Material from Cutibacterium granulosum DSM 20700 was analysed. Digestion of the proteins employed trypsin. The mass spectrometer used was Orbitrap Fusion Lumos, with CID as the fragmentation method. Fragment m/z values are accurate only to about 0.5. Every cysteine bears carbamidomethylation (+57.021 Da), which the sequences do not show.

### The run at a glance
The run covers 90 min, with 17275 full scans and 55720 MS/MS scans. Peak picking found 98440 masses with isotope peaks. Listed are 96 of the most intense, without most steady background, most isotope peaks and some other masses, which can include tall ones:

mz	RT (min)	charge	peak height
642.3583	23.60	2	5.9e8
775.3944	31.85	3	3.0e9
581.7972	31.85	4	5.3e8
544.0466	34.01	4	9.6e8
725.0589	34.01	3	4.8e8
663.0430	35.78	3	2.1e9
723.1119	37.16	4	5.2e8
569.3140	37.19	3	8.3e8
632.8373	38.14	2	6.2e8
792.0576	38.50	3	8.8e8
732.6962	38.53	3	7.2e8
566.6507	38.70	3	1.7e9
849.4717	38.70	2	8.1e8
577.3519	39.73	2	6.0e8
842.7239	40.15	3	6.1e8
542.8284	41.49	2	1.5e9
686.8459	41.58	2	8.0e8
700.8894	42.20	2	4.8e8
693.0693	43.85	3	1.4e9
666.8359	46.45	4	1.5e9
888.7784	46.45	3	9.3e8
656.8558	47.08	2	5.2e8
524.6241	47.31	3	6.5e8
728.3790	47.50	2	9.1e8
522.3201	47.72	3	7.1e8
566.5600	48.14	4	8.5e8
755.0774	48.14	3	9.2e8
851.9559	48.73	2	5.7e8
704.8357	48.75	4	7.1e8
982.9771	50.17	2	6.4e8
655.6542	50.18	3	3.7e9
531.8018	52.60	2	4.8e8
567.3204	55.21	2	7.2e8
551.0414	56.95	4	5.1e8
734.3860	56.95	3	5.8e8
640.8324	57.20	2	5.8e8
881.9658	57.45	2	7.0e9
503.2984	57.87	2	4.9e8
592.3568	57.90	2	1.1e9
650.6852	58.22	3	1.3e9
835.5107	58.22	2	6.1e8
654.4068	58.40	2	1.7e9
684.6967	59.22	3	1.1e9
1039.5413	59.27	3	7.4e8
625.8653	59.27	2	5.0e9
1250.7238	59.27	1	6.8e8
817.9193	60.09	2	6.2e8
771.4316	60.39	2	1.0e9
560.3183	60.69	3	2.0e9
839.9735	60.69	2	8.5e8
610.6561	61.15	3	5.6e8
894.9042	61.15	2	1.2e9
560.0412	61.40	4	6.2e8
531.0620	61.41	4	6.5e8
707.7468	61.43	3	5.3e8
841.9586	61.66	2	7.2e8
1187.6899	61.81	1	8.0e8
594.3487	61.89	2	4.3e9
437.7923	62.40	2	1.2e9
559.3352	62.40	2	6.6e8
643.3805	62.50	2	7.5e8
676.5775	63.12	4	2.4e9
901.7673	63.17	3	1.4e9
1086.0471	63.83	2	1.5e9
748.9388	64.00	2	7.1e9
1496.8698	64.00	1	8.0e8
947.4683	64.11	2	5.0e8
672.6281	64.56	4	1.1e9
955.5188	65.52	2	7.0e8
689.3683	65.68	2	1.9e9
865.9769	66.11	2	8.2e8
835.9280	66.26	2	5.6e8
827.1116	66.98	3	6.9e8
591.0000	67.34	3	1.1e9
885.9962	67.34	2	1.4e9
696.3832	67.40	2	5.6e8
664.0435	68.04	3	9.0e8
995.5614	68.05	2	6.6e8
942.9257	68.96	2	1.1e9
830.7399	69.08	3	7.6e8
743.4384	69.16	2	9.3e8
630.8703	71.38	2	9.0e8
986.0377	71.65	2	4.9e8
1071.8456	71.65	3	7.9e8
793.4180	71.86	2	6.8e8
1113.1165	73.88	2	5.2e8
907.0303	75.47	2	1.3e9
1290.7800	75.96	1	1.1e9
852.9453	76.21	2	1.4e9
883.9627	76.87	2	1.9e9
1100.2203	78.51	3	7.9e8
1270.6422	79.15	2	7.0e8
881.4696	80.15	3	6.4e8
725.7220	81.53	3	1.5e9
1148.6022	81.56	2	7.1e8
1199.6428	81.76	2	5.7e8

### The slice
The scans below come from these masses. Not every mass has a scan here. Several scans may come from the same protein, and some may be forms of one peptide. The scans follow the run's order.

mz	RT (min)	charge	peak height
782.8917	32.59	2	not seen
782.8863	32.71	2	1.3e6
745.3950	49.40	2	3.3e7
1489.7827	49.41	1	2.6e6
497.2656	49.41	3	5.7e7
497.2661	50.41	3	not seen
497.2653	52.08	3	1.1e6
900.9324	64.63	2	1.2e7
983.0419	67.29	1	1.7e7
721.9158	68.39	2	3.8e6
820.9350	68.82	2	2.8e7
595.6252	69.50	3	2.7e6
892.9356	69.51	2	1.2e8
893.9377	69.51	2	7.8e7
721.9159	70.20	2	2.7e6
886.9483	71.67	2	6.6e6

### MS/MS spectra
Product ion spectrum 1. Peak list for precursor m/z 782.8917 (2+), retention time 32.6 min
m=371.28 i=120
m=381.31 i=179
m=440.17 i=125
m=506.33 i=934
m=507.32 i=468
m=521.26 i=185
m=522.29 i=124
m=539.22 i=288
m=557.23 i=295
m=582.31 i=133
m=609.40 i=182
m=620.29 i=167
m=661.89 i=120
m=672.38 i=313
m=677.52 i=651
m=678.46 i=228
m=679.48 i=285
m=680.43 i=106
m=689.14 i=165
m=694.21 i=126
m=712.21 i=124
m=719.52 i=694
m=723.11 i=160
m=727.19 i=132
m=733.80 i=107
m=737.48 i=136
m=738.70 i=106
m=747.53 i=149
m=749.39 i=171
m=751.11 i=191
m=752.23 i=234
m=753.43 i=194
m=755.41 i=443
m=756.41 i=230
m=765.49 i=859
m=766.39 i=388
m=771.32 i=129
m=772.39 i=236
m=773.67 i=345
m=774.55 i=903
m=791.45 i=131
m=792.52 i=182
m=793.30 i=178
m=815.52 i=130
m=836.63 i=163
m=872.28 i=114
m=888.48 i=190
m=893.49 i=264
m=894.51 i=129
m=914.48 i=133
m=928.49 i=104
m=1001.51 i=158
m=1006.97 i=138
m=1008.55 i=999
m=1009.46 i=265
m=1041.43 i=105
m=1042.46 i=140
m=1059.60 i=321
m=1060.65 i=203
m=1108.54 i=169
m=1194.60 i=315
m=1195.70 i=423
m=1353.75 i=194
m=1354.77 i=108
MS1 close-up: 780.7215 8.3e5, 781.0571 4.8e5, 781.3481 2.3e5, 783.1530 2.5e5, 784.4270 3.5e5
Peak labels: 506.33 [y4], 620.29 [y5 +N], 677.52 [y6 +G], 792.52 [y7 +D], 893.49 [y8 +T], 1008.55 [y9 +D], 1194.60 [y11 +SV], 371.28 [b4], 672.38 [b7 +SVD], 888.48 [b9 +TD], 1059.60 [b11 +GN], 755.41 [b8-H2O], 1042.46 [b11-NH3], 678.46 [y6 13C], 756.41 [b8-H2O 13C], 894.51 [y8 13C], 1009.46 [y9 13C], 1060.65 [b11 13C]
Interpretation: LVGTSVDTDGNPAYR - 90%

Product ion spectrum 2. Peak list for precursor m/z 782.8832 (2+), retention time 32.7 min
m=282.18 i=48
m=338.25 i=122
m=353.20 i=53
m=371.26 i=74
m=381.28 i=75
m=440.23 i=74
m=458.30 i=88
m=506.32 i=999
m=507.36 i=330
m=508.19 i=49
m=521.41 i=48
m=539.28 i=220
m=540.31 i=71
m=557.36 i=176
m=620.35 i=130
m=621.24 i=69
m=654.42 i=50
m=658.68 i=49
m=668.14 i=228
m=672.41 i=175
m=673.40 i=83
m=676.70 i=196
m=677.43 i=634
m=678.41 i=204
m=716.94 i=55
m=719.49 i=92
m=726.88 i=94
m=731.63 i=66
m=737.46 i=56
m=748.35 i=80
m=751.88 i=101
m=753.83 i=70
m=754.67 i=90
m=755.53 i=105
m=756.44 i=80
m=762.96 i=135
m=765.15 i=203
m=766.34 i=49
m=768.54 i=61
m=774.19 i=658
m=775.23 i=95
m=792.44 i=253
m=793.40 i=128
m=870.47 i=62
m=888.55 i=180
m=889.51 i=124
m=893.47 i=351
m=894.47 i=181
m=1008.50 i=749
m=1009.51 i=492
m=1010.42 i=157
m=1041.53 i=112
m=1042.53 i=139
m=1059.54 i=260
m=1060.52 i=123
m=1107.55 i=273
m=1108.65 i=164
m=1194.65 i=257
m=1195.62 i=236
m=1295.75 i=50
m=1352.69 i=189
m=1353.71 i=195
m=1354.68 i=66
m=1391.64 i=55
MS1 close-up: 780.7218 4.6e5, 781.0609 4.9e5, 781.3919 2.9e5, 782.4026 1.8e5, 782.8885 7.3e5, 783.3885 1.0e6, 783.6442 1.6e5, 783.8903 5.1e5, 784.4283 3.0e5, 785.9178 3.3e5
Same precursor as scan 1 and at about the same time. Shared peaks include scan 1's b11, y4, y5, y6, y7, y8, y9 and y11.
Peak labels: 338.25 [y2 +YR], 506.32 [y4 +PA], 620.35 [y5 +N], 677.43 [y6 +G], 792.44 [y7 +D], 893.47 [y8 +T], 1008.50 [y9 +D], 1107.55 [y10 +V], 1194.65 [y11 +S], 1295.75 [y12 +T], 1352.69 [y13 +G], 371.26 [b4], 458.30 [b5 +S], 557.36 [b6 +V], 672.41 [b7 +D], 888.55 [b9 +TD], 1059.54 [b11 +GN], 353.20 [b4-H2O], 440.23 [b5-H2O], 539.28 [b6-H2O], 654.42 [b7-H2O], 755.53 [b8-H2O], 870.47 [b9-H2O], 1041.53 [b11-H2O], 1042.53 [b11-NH3], 774.19 [p-H2O²⁺], 507.36 [y4 13C], 540.31 [b6-H2O 13C], 621.24 [y5 13C], 673.40 [b7 13C], 678.41 [y6 13C], 793.40 [y7 13C], 889.51 [b9 13C], 894.47 [y8 13C], 1009.51 [y9 13C], 1060.52 [b11 13C], 1108.65 [y10 13C], 1195.62 [y11 13C], 1353.71 [y13 13C]
Interpretation: LVGTSVDTDGNPAYR - 99%

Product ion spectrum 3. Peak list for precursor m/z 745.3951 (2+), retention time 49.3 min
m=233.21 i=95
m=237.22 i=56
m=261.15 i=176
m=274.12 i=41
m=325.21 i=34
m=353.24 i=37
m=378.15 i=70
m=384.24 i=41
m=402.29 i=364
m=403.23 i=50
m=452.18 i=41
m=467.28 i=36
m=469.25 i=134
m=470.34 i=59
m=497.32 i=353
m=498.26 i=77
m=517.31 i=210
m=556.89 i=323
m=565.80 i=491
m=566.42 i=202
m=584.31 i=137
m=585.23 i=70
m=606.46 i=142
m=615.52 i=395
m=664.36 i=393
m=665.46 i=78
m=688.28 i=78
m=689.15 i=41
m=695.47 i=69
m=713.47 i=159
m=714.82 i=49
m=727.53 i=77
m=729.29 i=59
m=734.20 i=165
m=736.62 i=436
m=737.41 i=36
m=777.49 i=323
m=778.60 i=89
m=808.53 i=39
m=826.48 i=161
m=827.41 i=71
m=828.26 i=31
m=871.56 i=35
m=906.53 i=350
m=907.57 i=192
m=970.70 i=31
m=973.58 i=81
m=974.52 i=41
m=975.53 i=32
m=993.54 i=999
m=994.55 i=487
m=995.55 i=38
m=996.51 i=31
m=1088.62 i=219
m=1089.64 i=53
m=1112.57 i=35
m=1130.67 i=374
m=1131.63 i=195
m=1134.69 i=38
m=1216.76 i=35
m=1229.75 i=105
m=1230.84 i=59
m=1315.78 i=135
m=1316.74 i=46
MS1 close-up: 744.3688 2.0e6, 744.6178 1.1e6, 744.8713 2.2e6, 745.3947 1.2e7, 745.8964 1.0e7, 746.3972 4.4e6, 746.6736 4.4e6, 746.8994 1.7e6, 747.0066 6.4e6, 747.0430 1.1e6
Peak labels: 274.12 [y2 +VR], 402.29 [y3 +Q], 517.31 [y4 +D], 664.36 [y5 +F], 777.49 [y6 +I], 906.53 [y7 +E], 993.54 [y8 +S], 1130.67 [y9 +H], 565.80 [y9²⁺], 1229.75 [y10 +V], 615.52 [y10²⁺], 261.15 [b2 +FL], 497.32 [b4 +VH], 584.31 [b5 +S], 713.47 [b6 +E], 826.48 [b7 +I], 973.58 [b8 +F], 1088.62 [b9 +D], 1216.76 [b10 +Q], 1315.78 [b11 +V], 384.24 [y3-H2O], 1112.57 [y9-H2O], 606.46 [y10-H2O²⁺], 566.42 [b5-H2O], 695.47 [b6-H2O], 808.53 [b7-H2O], 233.21 [a2], 469.25 [a4], 736.62 [p-H2O²⁺], 403.23 [y3 13C], 498.26 [b4 13C], 585.23 [b5 13C], 665.46 [y5 13C], 778.60 [y6 13C], 827.41 [b7 13C], 907.57 [y7 13C], 974.52 [b8 13C], 994.55 [y8 13C], 1089.64 [b9 13C], 1131.63 [y9 13C], 1230.84 [y10 13C], 1316.74 [b11 13C]
Interpretation: FLVHSEIFDQVR - 99%

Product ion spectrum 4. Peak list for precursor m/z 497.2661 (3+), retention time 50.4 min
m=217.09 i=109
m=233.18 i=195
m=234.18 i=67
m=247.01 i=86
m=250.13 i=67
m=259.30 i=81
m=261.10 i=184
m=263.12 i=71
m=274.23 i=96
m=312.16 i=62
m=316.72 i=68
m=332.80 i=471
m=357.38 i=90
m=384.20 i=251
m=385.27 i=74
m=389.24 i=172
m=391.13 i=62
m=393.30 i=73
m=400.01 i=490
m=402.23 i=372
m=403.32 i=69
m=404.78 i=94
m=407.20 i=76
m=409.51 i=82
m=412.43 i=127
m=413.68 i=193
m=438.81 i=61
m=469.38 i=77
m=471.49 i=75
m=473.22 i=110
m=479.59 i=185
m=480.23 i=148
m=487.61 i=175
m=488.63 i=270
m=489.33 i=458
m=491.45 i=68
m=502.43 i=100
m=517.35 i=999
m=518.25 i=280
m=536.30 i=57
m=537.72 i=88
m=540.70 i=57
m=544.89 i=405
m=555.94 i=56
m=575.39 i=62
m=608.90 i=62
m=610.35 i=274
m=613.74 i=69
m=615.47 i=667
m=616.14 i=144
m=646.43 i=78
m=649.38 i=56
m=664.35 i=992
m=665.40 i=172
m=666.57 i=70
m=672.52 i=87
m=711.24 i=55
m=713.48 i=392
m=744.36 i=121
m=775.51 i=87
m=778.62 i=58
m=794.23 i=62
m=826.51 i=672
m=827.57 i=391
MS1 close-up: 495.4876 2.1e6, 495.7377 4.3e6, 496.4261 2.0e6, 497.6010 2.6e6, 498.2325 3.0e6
The same neutral mass as scan 3, in a different charge state. Shared peaks include scan 3's b2, b6, b7, y2, y3, y4, y5 and y10²⁺.
Peak labels: 274.23 [y2 +VR], 402.23 [y3 +Q], 517.35 [y4 +D], 259.30 [y4²⁺], 664.35 [y5 +F], 332.80 [y5²⁺], 389.24 [y6²⁺ +I], 615.47 [y10²⁺], 261.10 [b2 +FL], 713.48 [b6], 357.38 [b6²⁺], 826.51 [b7 +I], 413.68 [b7²⁺], 487.61 [b8²⁺ +F], 544.89 [b9²⁺ +D], 608.90 [b10²⁺ +Q], 646.43 [y5-H2O], 649.38 [b11-H2O²⁺], 233.18 [a2], 404.78 [b7-H2O²⁺ or y10-H2O³⁺], 403.32 [y3 13C], 518.25 [y4 13C], 665.40 [y5 13C], 827.57 [b7 13C]
Interpretation: FLVHSEIFDQVR - 99%

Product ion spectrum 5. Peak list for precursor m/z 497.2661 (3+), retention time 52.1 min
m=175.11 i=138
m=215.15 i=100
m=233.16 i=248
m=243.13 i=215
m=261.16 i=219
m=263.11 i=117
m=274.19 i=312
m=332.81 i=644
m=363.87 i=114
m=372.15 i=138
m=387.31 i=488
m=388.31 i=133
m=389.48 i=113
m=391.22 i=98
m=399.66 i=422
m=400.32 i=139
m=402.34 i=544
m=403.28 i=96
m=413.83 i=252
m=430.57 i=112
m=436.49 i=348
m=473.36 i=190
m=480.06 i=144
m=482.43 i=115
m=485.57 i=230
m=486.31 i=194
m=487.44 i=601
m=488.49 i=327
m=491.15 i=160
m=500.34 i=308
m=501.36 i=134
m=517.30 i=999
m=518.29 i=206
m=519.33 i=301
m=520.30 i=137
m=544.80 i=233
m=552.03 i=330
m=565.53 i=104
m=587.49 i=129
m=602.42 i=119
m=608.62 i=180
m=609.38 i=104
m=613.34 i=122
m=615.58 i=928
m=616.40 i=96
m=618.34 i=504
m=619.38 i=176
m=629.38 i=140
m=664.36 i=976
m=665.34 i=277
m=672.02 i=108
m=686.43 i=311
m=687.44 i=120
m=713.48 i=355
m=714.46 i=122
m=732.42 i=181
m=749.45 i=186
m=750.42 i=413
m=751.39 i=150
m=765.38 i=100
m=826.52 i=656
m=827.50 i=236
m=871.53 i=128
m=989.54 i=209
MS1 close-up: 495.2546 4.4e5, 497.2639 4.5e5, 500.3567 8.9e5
The same precursor as scan 4, but 2 min later. Shared peaks include that scan's b8²⁺, b9²⁺, y2, y3, y4, y5, y5²⁺ and y10²⁺.
Peak labels: 175.11 [y1 +R], 274.19 [y2 +V], 402.34 [y3 +Q], 517.30 [y4 +D], 664.36 [y5 +F], 332.81 [y5²⁺], 615.58 [y10²⁺], 672.02 [y11²⁺ +L], 261.16 [b2 +FL], 713.48 [b6], 826.52 [b7 +I], 413.83 [b7²⁺], 487.44 [b8²⁺ +F], 544.80 [b9²⁺ +D], 500.34 [y4-NH3], 233.16 [a2], 403.28 [y3 13C], 501.36 [y4-NH3 13C], 518.29 [y4 13C], 665.34 [y5 13C], 714.46 [b6 13C], 827.50 [b7 13C]
Interpretation: FLVHSEIFDQVR - 99%

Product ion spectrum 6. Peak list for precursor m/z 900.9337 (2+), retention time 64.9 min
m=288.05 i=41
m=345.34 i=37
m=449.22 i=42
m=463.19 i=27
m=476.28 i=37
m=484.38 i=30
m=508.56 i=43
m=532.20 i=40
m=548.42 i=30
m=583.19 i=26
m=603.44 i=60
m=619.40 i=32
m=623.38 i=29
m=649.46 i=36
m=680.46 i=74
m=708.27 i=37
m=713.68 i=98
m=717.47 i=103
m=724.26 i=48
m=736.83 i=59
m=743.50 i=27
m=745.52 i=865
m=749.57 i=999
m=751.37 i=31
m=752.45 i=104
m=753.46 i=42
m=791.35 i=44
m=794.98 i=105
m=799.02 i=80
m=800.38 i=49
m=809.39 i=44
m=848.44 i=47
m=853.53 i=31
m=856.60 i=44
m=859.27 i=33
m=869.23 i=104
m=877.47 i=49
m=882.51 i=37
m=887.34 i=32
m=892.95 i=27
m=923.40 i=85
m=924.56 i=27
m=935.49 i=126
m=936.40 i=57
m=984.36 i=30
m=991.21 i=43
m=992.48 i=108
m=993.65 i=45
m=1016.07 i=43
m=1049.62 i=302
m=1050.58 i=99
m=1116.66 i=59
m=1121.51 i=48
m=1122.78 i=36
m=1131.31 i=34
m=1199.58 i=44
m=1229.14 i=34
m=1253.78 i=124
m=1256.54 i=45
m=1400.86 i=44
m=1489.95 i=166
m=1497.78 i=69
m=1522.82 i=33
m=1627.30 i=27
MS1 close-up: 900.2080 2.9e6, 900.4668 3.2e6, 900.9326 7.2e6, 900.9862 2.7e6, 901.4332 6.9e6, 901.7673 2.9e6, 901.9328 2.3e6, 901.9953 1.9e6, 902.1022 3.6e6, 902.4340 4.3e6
Peak labels: 345.34 [y3 +AVR], 476.28 [y4 +M], 623.38 [y5 +F], 680.46 [y6 +G], 751.37 [y7 +A], 935.49 [y9 +PS], 992.48 [y10 +G], 1049.62 [y11 +G], 1253.78 [y13 +GF], 1400.86 [y14 +M(ox)], 1497.78 [y15 +P], 749.57 [y15²⁺], 799.02 [y16²⁺ +V], 548.42 [b5], 752.45 [b7 +GF], 809.39 [b8 +G], 1050.58 [b11 +GPS], 1121.51 [b12 +A], 791.35 [b8-H2O], 848.44 [b9-H2O], 753.46 [b7 13C], 936.40 [y9 13C], 993.65 [y10 13C]
Interpretation: FGVPM(ox)GFGGPSAGFMAVR - 99%

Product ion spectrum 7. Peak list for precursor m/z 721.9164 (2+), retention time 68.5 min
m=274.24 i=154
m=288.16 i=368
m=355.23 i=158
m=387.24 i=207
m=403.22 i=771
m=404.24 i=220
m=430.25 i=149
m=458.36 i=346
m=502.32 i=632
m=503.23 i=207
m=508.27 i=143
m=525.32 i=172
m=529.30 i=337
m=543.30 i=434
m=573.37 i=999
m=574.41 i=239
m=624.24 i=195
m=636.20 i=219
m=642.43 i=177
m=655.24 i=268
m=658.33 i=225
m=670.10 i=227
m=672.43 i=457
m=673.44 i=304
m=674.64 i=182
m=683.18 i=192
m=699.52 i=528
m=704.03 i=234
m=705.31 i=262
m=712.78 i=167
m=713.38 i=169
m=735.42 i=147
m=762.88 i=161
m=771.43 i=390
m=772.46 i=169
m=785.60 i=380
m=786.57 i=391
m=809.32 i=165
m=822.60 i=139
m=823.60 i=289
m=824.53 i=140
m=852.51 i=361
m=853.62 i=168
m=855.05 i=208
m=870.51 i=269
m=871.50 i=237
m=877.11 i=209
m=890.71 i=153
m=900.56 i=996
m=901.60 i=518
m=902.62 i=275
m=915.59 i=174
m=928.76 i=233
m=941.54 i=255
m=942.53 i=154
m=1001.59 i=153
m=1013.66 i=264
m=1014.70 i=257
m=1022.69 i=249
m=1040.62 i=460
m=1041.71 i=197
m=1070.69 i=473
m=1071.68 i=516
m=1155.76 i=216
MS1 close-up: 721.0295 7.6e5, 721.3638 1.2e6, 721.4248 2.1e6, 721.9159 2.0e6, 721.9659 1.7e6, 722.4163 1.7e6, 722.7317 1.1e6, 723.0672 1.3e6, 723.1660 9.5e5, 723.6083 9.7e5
Peak labels: 288.16 [y2 +LR], 403.22 [y3 +D], 502.32 [y4 +V], 573.37 [y5 +A], 672.43 [y6 +V], 785.60 [y7 +I], 900.56 [y8 +D], 1013.66 [y9 +I], 1070.69 [y10 +G], 430.25 [b5], 543.30 [b6 +I], 658.33 [b7 +D], 771.43 [b8 +I], 870.51 [b9 +V], 941.54 [b10 +A], 1040.62 [b11 +V], 1155.76 [b12 +D], 355.23 [b4-H2O], 525.32 [b6-H2O], 852.51 [b9-H2O], 1022.69 [b11-H2O], 712.78 [p-H2O²⁺], 404.24 [y3 13C], 503.23 [y4 13C], 574.41 [y5 13C], 772.46 [b8 13C], 853.62 [b9-H2O 13C], 901.60 [y8 13C], 942.53 [b10 13C], 1041.71 [b11 13C]
Interpretation: ATSLGIDIVAVDLR - 99%

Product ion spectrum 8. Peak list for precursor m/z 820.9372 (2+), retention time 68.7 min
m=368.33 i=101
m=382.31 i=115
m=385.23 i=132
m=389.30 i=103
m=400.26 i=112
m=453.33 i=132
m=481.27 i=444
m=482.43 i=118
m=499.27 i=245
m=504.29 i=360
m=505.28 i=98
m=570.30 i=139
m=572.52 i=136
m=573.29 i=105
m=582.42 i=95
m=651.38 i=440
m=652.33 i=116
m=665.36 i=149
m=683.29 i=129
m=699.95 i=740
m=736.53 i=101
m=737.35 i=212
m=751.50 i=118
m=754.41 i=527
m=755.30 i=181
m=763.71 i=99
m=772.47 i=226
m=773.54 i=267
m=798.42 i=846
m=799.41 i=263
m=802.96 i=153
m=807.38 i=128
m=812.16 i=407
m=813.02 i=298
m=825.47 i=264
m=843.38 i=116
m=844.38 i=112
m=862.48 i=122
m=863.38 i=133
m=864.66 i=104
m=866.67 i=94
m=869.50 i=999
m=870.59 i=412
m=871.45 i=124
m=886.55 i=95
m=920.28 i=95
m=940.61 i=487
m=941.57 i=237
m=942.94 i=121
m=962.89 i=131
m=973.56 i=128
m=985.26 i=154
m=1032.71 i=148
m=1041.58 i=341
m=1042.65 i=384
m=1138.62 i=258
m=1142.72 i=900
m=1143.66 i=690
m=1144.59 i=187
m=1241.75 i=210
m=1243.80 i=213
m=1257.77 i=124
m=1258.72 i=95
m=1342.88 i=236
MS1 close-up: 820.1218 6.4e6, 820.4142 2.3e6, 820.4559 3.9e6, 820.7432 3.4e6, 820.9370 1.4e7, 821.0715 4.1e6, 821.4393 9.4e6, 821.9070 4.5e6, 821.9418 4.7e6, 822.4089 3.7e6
Peak labels: 389.30 [y3 +TIR], 504.29 [y4 +D], 651.38 [y5 +F], 798.42 [y6 +F], 869.50 [y7 +A], 940.61 [y8 +A], 1041.58 [y9 +T], 1142.72 [y10 +T], 1241.75 [y11 +V], 1342.88 [y12 +T], 400.26 [b5], 499.27 [b6 +V], 772.47 [b9 +TTA], 843.38 [b10 +A], 382.31 [b5-H2O], 481.27 [b6-H2O], 582.42 [b7-H2O], 754.41 [b9-H2O], 825.47 [b10-H2O], 812.16 [p-H2O²⁺], 482.43 [b6-H2O 13C], 505.28 [y4 13C], 652.33 [y5 13C], 755.30 [b9-H2O 13C], 799.41 [y6 13C], 870.59 [y7 13C], 941.57 [y8 13C], 1143.66 [y10 13C]
Interpretation: AGGLTVTTAAFFDTIR - 99%

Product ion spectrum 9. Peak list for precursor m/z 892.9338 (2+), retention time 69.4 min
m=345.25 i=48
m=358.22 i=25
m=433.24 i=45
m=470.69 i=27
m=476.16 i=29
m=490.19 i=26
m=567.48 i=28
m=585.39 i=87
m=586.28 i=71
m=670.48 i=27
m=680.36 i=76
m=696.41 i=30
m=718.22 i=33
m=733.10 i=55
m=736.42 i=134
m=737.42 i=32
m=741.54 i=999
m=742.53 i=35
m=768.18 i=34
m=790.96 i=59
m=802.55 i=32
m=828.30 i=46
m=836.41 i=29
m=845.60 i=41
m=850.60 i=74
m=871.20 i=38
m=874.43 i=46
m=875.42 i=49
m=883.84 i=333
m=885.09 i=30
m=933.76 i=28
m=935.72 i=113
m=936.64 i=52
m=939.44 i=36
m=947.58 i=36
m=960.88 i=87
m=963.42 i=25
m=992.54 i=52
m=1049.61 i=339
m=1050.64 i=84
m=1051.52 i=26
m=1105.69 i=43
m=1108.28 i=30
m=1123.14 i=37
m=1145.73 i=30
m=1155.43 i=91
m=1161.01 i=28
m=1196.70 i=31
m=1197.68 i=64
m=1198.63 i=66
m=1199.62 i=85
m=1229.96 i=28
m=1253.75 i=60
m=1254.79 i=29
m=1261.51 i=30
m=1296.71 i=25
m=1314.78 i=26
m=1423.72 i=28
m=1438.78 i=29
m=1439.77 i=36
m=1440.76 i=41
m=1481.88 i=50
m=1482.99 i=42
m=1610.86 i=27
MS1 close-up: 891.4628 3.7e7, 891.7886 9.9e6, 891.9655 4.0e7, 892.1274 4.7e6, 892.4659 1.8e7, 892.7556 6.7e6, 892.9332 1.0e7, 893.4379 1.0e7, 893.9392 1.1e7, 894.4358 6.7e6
Against scan 6, this peptide measures about 16.00 Da lighter. Shared peaks include that scan's y3, y4, y6, y9, y10, y11 and y13. Moved by the same mass, divided by the ion's charge: scan 6's b7 to 736.42, b12 to 1105.69, y15 to 1481.88, y15²⁺ to 741.54, y16²⁺ to 790.96.
Peak labels: 345.25 [y3 +AVR], 476.16 [y4 +M], 680.36 [y6 +GF], 935.72 [y9 +PSA], 992.54 [y10 +G], 1049.61 [y11 +G], 1196.70 [y12 +F], 1253.75 [y13 +G], 1481.88 [y15 +PM], 741.54 [y15²⁺], 790.96 [y16²⁺ +V], 736.42 [b7], 850.60 [b9 +GG], 947.58 [b10 +P], 1105.69 [b12 +SA], 1440.76 [b15 +GFM], 1610.86 [b17 +AV], 883.84 [p-H2O²⁺], 737.42 [b7 13C], 936.64 [y9 13C], 1050.64 [y11 13C], 1254.79 [y13 13C], 1482.99 [y15 13C]
Interpretation: FGVPMGFGGPSAGFMAVR - 99%

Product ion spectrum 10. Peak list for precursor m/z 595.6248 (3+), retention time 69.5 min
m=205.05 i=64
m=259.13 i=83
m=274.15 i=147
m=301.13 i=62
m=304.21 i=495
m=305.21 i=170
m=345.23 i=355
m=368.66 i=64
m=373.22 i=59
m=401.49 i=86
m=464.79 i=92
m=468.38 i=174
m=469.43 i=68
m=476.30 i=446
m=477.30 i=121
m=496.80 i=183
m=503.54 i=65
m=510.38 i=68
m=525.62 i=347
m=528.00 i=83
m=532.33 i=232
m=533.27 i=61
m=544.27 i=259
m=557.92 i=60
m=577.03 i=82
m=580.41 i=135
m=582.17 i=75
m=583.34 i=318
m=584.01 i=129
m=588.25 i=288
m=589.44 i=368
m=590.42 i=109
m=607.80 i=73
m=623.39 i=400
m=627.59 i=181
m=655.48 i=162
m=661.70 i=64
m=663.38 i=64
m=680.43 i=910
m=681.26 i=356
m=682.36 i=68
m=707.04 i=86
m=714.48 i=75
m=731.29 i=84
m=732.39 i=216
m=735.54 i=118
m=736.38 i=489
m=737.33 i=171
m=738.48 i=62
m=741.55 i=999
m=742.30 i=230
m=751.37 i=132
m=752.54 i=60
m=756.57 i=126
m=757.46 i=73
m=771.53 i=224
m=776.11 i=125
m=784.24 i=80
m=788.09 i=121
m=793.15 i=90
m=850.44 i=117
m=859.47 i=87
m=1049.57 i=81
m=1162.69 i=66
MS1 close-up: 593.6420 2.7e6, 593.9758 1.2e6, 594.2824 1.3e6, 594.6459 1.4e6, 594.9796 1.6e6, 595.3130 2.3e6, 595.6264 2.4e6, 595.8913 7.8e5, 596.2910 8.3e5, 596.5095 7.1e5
Same neutral mass as scan 9, at another charge and at about the same time. Recurring here: that scan's b7, b9, y3, y4, y6, y11 and y15²⁺.
Peak labels: 274.15 [y2 +VR], 345.23 [y3 +A], 476.30 [y4 +M], 623.39 [y5 +F], 680.43 [y6 +G], 751.37 [y7 +A], 468.38 [y9²⁺ +PS], 496.80 [y10²⁺ +G], 1049.57 [y11 +G], 525.62 [y11²⁺], 627.59 [y13²⁺ +GF], 741.55 [y15²⁺ +PM], 205.05 [b2 +FG], 304.21 [b3 +V], 532.33 [b5 +PM], 589.44 [b6 +G], 736.38 [b7 +F], 850.44 [b9 +GG], 1162.69 [b13], 655.48 [b14²⁺ +F], 756.57 [b16²⁺ +MA], 663.38 [y6-NH3], 732.39 [y15-H2O²⁺], 544.27 [b12-H2O²⁺], 373.22 [a4], 477.30 [y4 13C], 533.27 [b5 13C], 590.42 [b6 13C], 681.26 [y6 13C], 737.33 [b7 13C], 752.54 [y7 13C]
Interpretation: FGVPMGFGGPSAGFMAVR - 99%

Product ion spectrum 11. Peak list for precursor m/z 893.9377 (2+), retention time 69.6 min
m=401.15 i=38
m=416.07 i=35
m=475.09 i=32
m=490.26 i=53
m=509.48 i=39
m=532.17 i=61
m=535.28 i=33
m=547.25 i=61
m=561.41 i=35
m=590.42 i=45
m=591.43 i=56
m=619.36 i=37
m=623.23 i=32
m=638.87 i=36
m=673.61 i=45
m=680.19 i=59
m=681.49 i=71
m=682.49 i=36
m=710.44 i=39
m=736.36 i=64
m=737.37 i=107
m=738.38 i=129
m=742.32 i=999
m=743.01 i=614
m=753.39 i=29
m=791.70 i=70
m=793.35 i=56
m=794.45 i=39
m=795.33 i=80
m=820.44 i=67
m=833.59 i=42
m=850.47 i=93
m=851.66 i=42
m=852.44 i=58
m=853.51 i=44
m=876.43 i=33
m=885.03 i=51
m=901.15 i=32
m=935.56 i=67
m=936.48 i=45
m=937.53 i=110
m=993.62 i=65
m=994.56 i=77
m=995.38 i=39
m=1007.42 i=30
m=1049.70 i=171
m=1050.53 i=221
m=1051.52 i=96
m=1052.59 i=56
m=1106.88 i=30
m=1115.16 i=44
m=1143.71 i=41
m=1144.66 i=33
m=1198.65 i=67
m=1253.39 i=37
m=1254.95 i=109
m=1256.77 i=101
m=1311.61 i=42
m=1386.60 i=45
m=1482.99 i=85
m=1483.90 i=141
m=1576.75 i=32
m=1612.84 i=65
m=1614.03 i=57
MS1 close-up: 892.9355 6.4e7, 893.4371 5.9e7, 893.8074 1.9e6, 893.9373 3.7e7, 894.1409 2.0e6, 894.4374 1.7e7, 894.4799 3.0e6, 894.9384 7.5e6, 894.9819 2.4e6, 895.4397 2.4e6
Peak labels: 935.56 [y9], 1049.70 [y11 +GG], 401.15 [b4], 736.36 [b7 +MGF], 793.35 [b8 +G], 850.47 [b9 +G], 820.44 [y8-H2O], 561.41 [a6], 851.66 [b9 13C], 936.48 [y9 13C]
Interpretation: FGVPMGFGGPSAGFMAVR via the M+2 peak - 75%

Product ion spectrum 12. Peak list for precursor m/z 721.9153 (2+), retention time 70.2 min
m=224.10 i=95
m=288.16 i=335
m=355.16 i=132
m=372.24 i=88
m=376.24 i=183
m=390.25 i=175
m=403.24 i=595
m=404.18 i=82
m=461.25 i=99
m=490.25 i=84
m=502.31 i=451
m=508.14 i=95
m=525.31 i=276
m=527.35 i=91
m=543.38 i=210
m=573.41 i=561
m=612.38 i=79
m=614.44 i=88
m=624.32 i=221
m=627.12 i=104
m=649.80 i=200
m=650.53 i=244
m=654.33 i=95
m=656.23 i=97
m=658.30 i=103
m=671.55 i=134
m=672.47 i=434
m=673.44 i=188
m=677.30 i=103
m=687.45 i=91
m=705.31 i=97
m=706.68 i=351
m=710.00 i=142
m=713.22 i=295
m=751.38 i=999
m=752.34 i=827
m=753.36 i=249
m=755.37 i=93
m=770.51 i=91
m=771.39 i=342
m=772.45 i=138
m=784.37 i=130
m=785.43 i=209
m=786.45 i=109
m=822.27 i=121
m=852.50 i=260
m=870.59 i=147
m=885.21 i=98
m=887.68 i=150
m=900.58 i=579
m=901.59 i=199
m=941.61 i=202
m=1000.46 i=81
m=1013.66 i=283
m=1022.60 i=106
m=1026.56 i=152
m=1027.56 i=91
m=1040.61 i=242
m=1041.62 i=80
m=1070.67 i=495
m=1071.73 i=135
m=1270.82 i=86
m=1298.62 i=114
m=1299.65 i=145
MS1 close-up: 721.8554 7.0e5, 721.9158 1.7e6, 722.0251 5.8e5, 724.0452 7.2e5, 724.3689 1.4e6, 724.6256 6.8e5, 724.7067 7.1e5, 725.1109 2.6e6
The same precursor as scan 7, but 2 min later. Recurring here: that scan's y3, y4, y5, y6, y7, y8, y9 and y10.
Peak labels: 288.16 [y2 +LR], 403.24 [y3 +D], 502.31 [y4 +V], 573.41 [y5 +A], 672.47 [y6 +V], 785.43 [y7 +I], 900.58 [y8 +D], 1013.66 [y9 +I], 1070.67 [y10 +G], 1270.82 [y12 +SL], 543.38 [b6], 658.30 [b7 +D], 771.39 [b8 +I], 870.59 [b9 +V], 941.61 [b10 +A], 1040.61 [b11 +V], 355.16 [b4-H2O], 525.31 [b6-H2O], 852.50 [b9-H2O], 1022.60 [b11-H2O], 713.22 [p-H2O²⁺], 404.18 [y3 13C], 673.44 [y6 13C], 772.45 [b8 13C], 786.45 [y7 13C], 901.59 [y8 13C], 1041.62 [b11 13C], 1071.73 [y10 13C]
Interpretation: ATSLGIDIVAVDLR - 99%

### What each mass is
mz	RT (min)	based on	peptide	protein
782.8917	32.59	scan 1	LVGTSVDTDGNPAYR	gcvP
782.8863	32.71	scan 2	LVGTSVDTDGNPAYR	gcvP
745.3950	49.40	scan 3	FLVHSEIFDQVR	gcvP
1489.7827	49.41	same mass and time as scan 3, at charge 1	FLVHSEIFDQVR	gcvP
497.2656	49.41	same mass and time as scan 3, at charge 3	FLVHSEIFDQVR	gcvP
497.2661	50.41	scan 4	FLVHSEIFDQVR	gcvP
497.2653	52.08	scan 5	FLVHSEIFDQVR	gcvP
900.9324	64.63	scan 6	FGVPM(ox)GFGGPSAGFMAVR	gcvP
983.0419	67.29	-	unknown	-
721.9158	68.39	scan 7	ATSLGIDIVAVDLR	gcvP
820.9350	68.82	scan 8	AGGLTVTTAAFFDTIR	gcvP
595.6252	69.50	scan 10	FGVPMGFGGPSAGFMAVR	gcvP
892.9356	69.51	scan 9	FGVPMGFGGPSAGFMAVR	gcvP
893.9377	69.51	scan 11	FGVPMGFGGPSAGFMAVR via the M+2 peak (uncertain)	gcvP, if the peptide is right
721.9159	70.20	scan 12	ATSLGIDIVAVDLR	gcvP
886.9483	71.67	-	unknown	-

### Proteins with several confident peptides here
- Scans 1, 2, 3, 4, 5, 6, 7, 8, 9, 10 and 12: 5 peptides of Glycine dehydrogenase (decarboxylating) (gcvP, A0A9X5LVM4). These scans cover residues 172-183, 190-203, 277-294, 305-319 and 381-396 of its 1002 residues. Scan 11 may belong here too.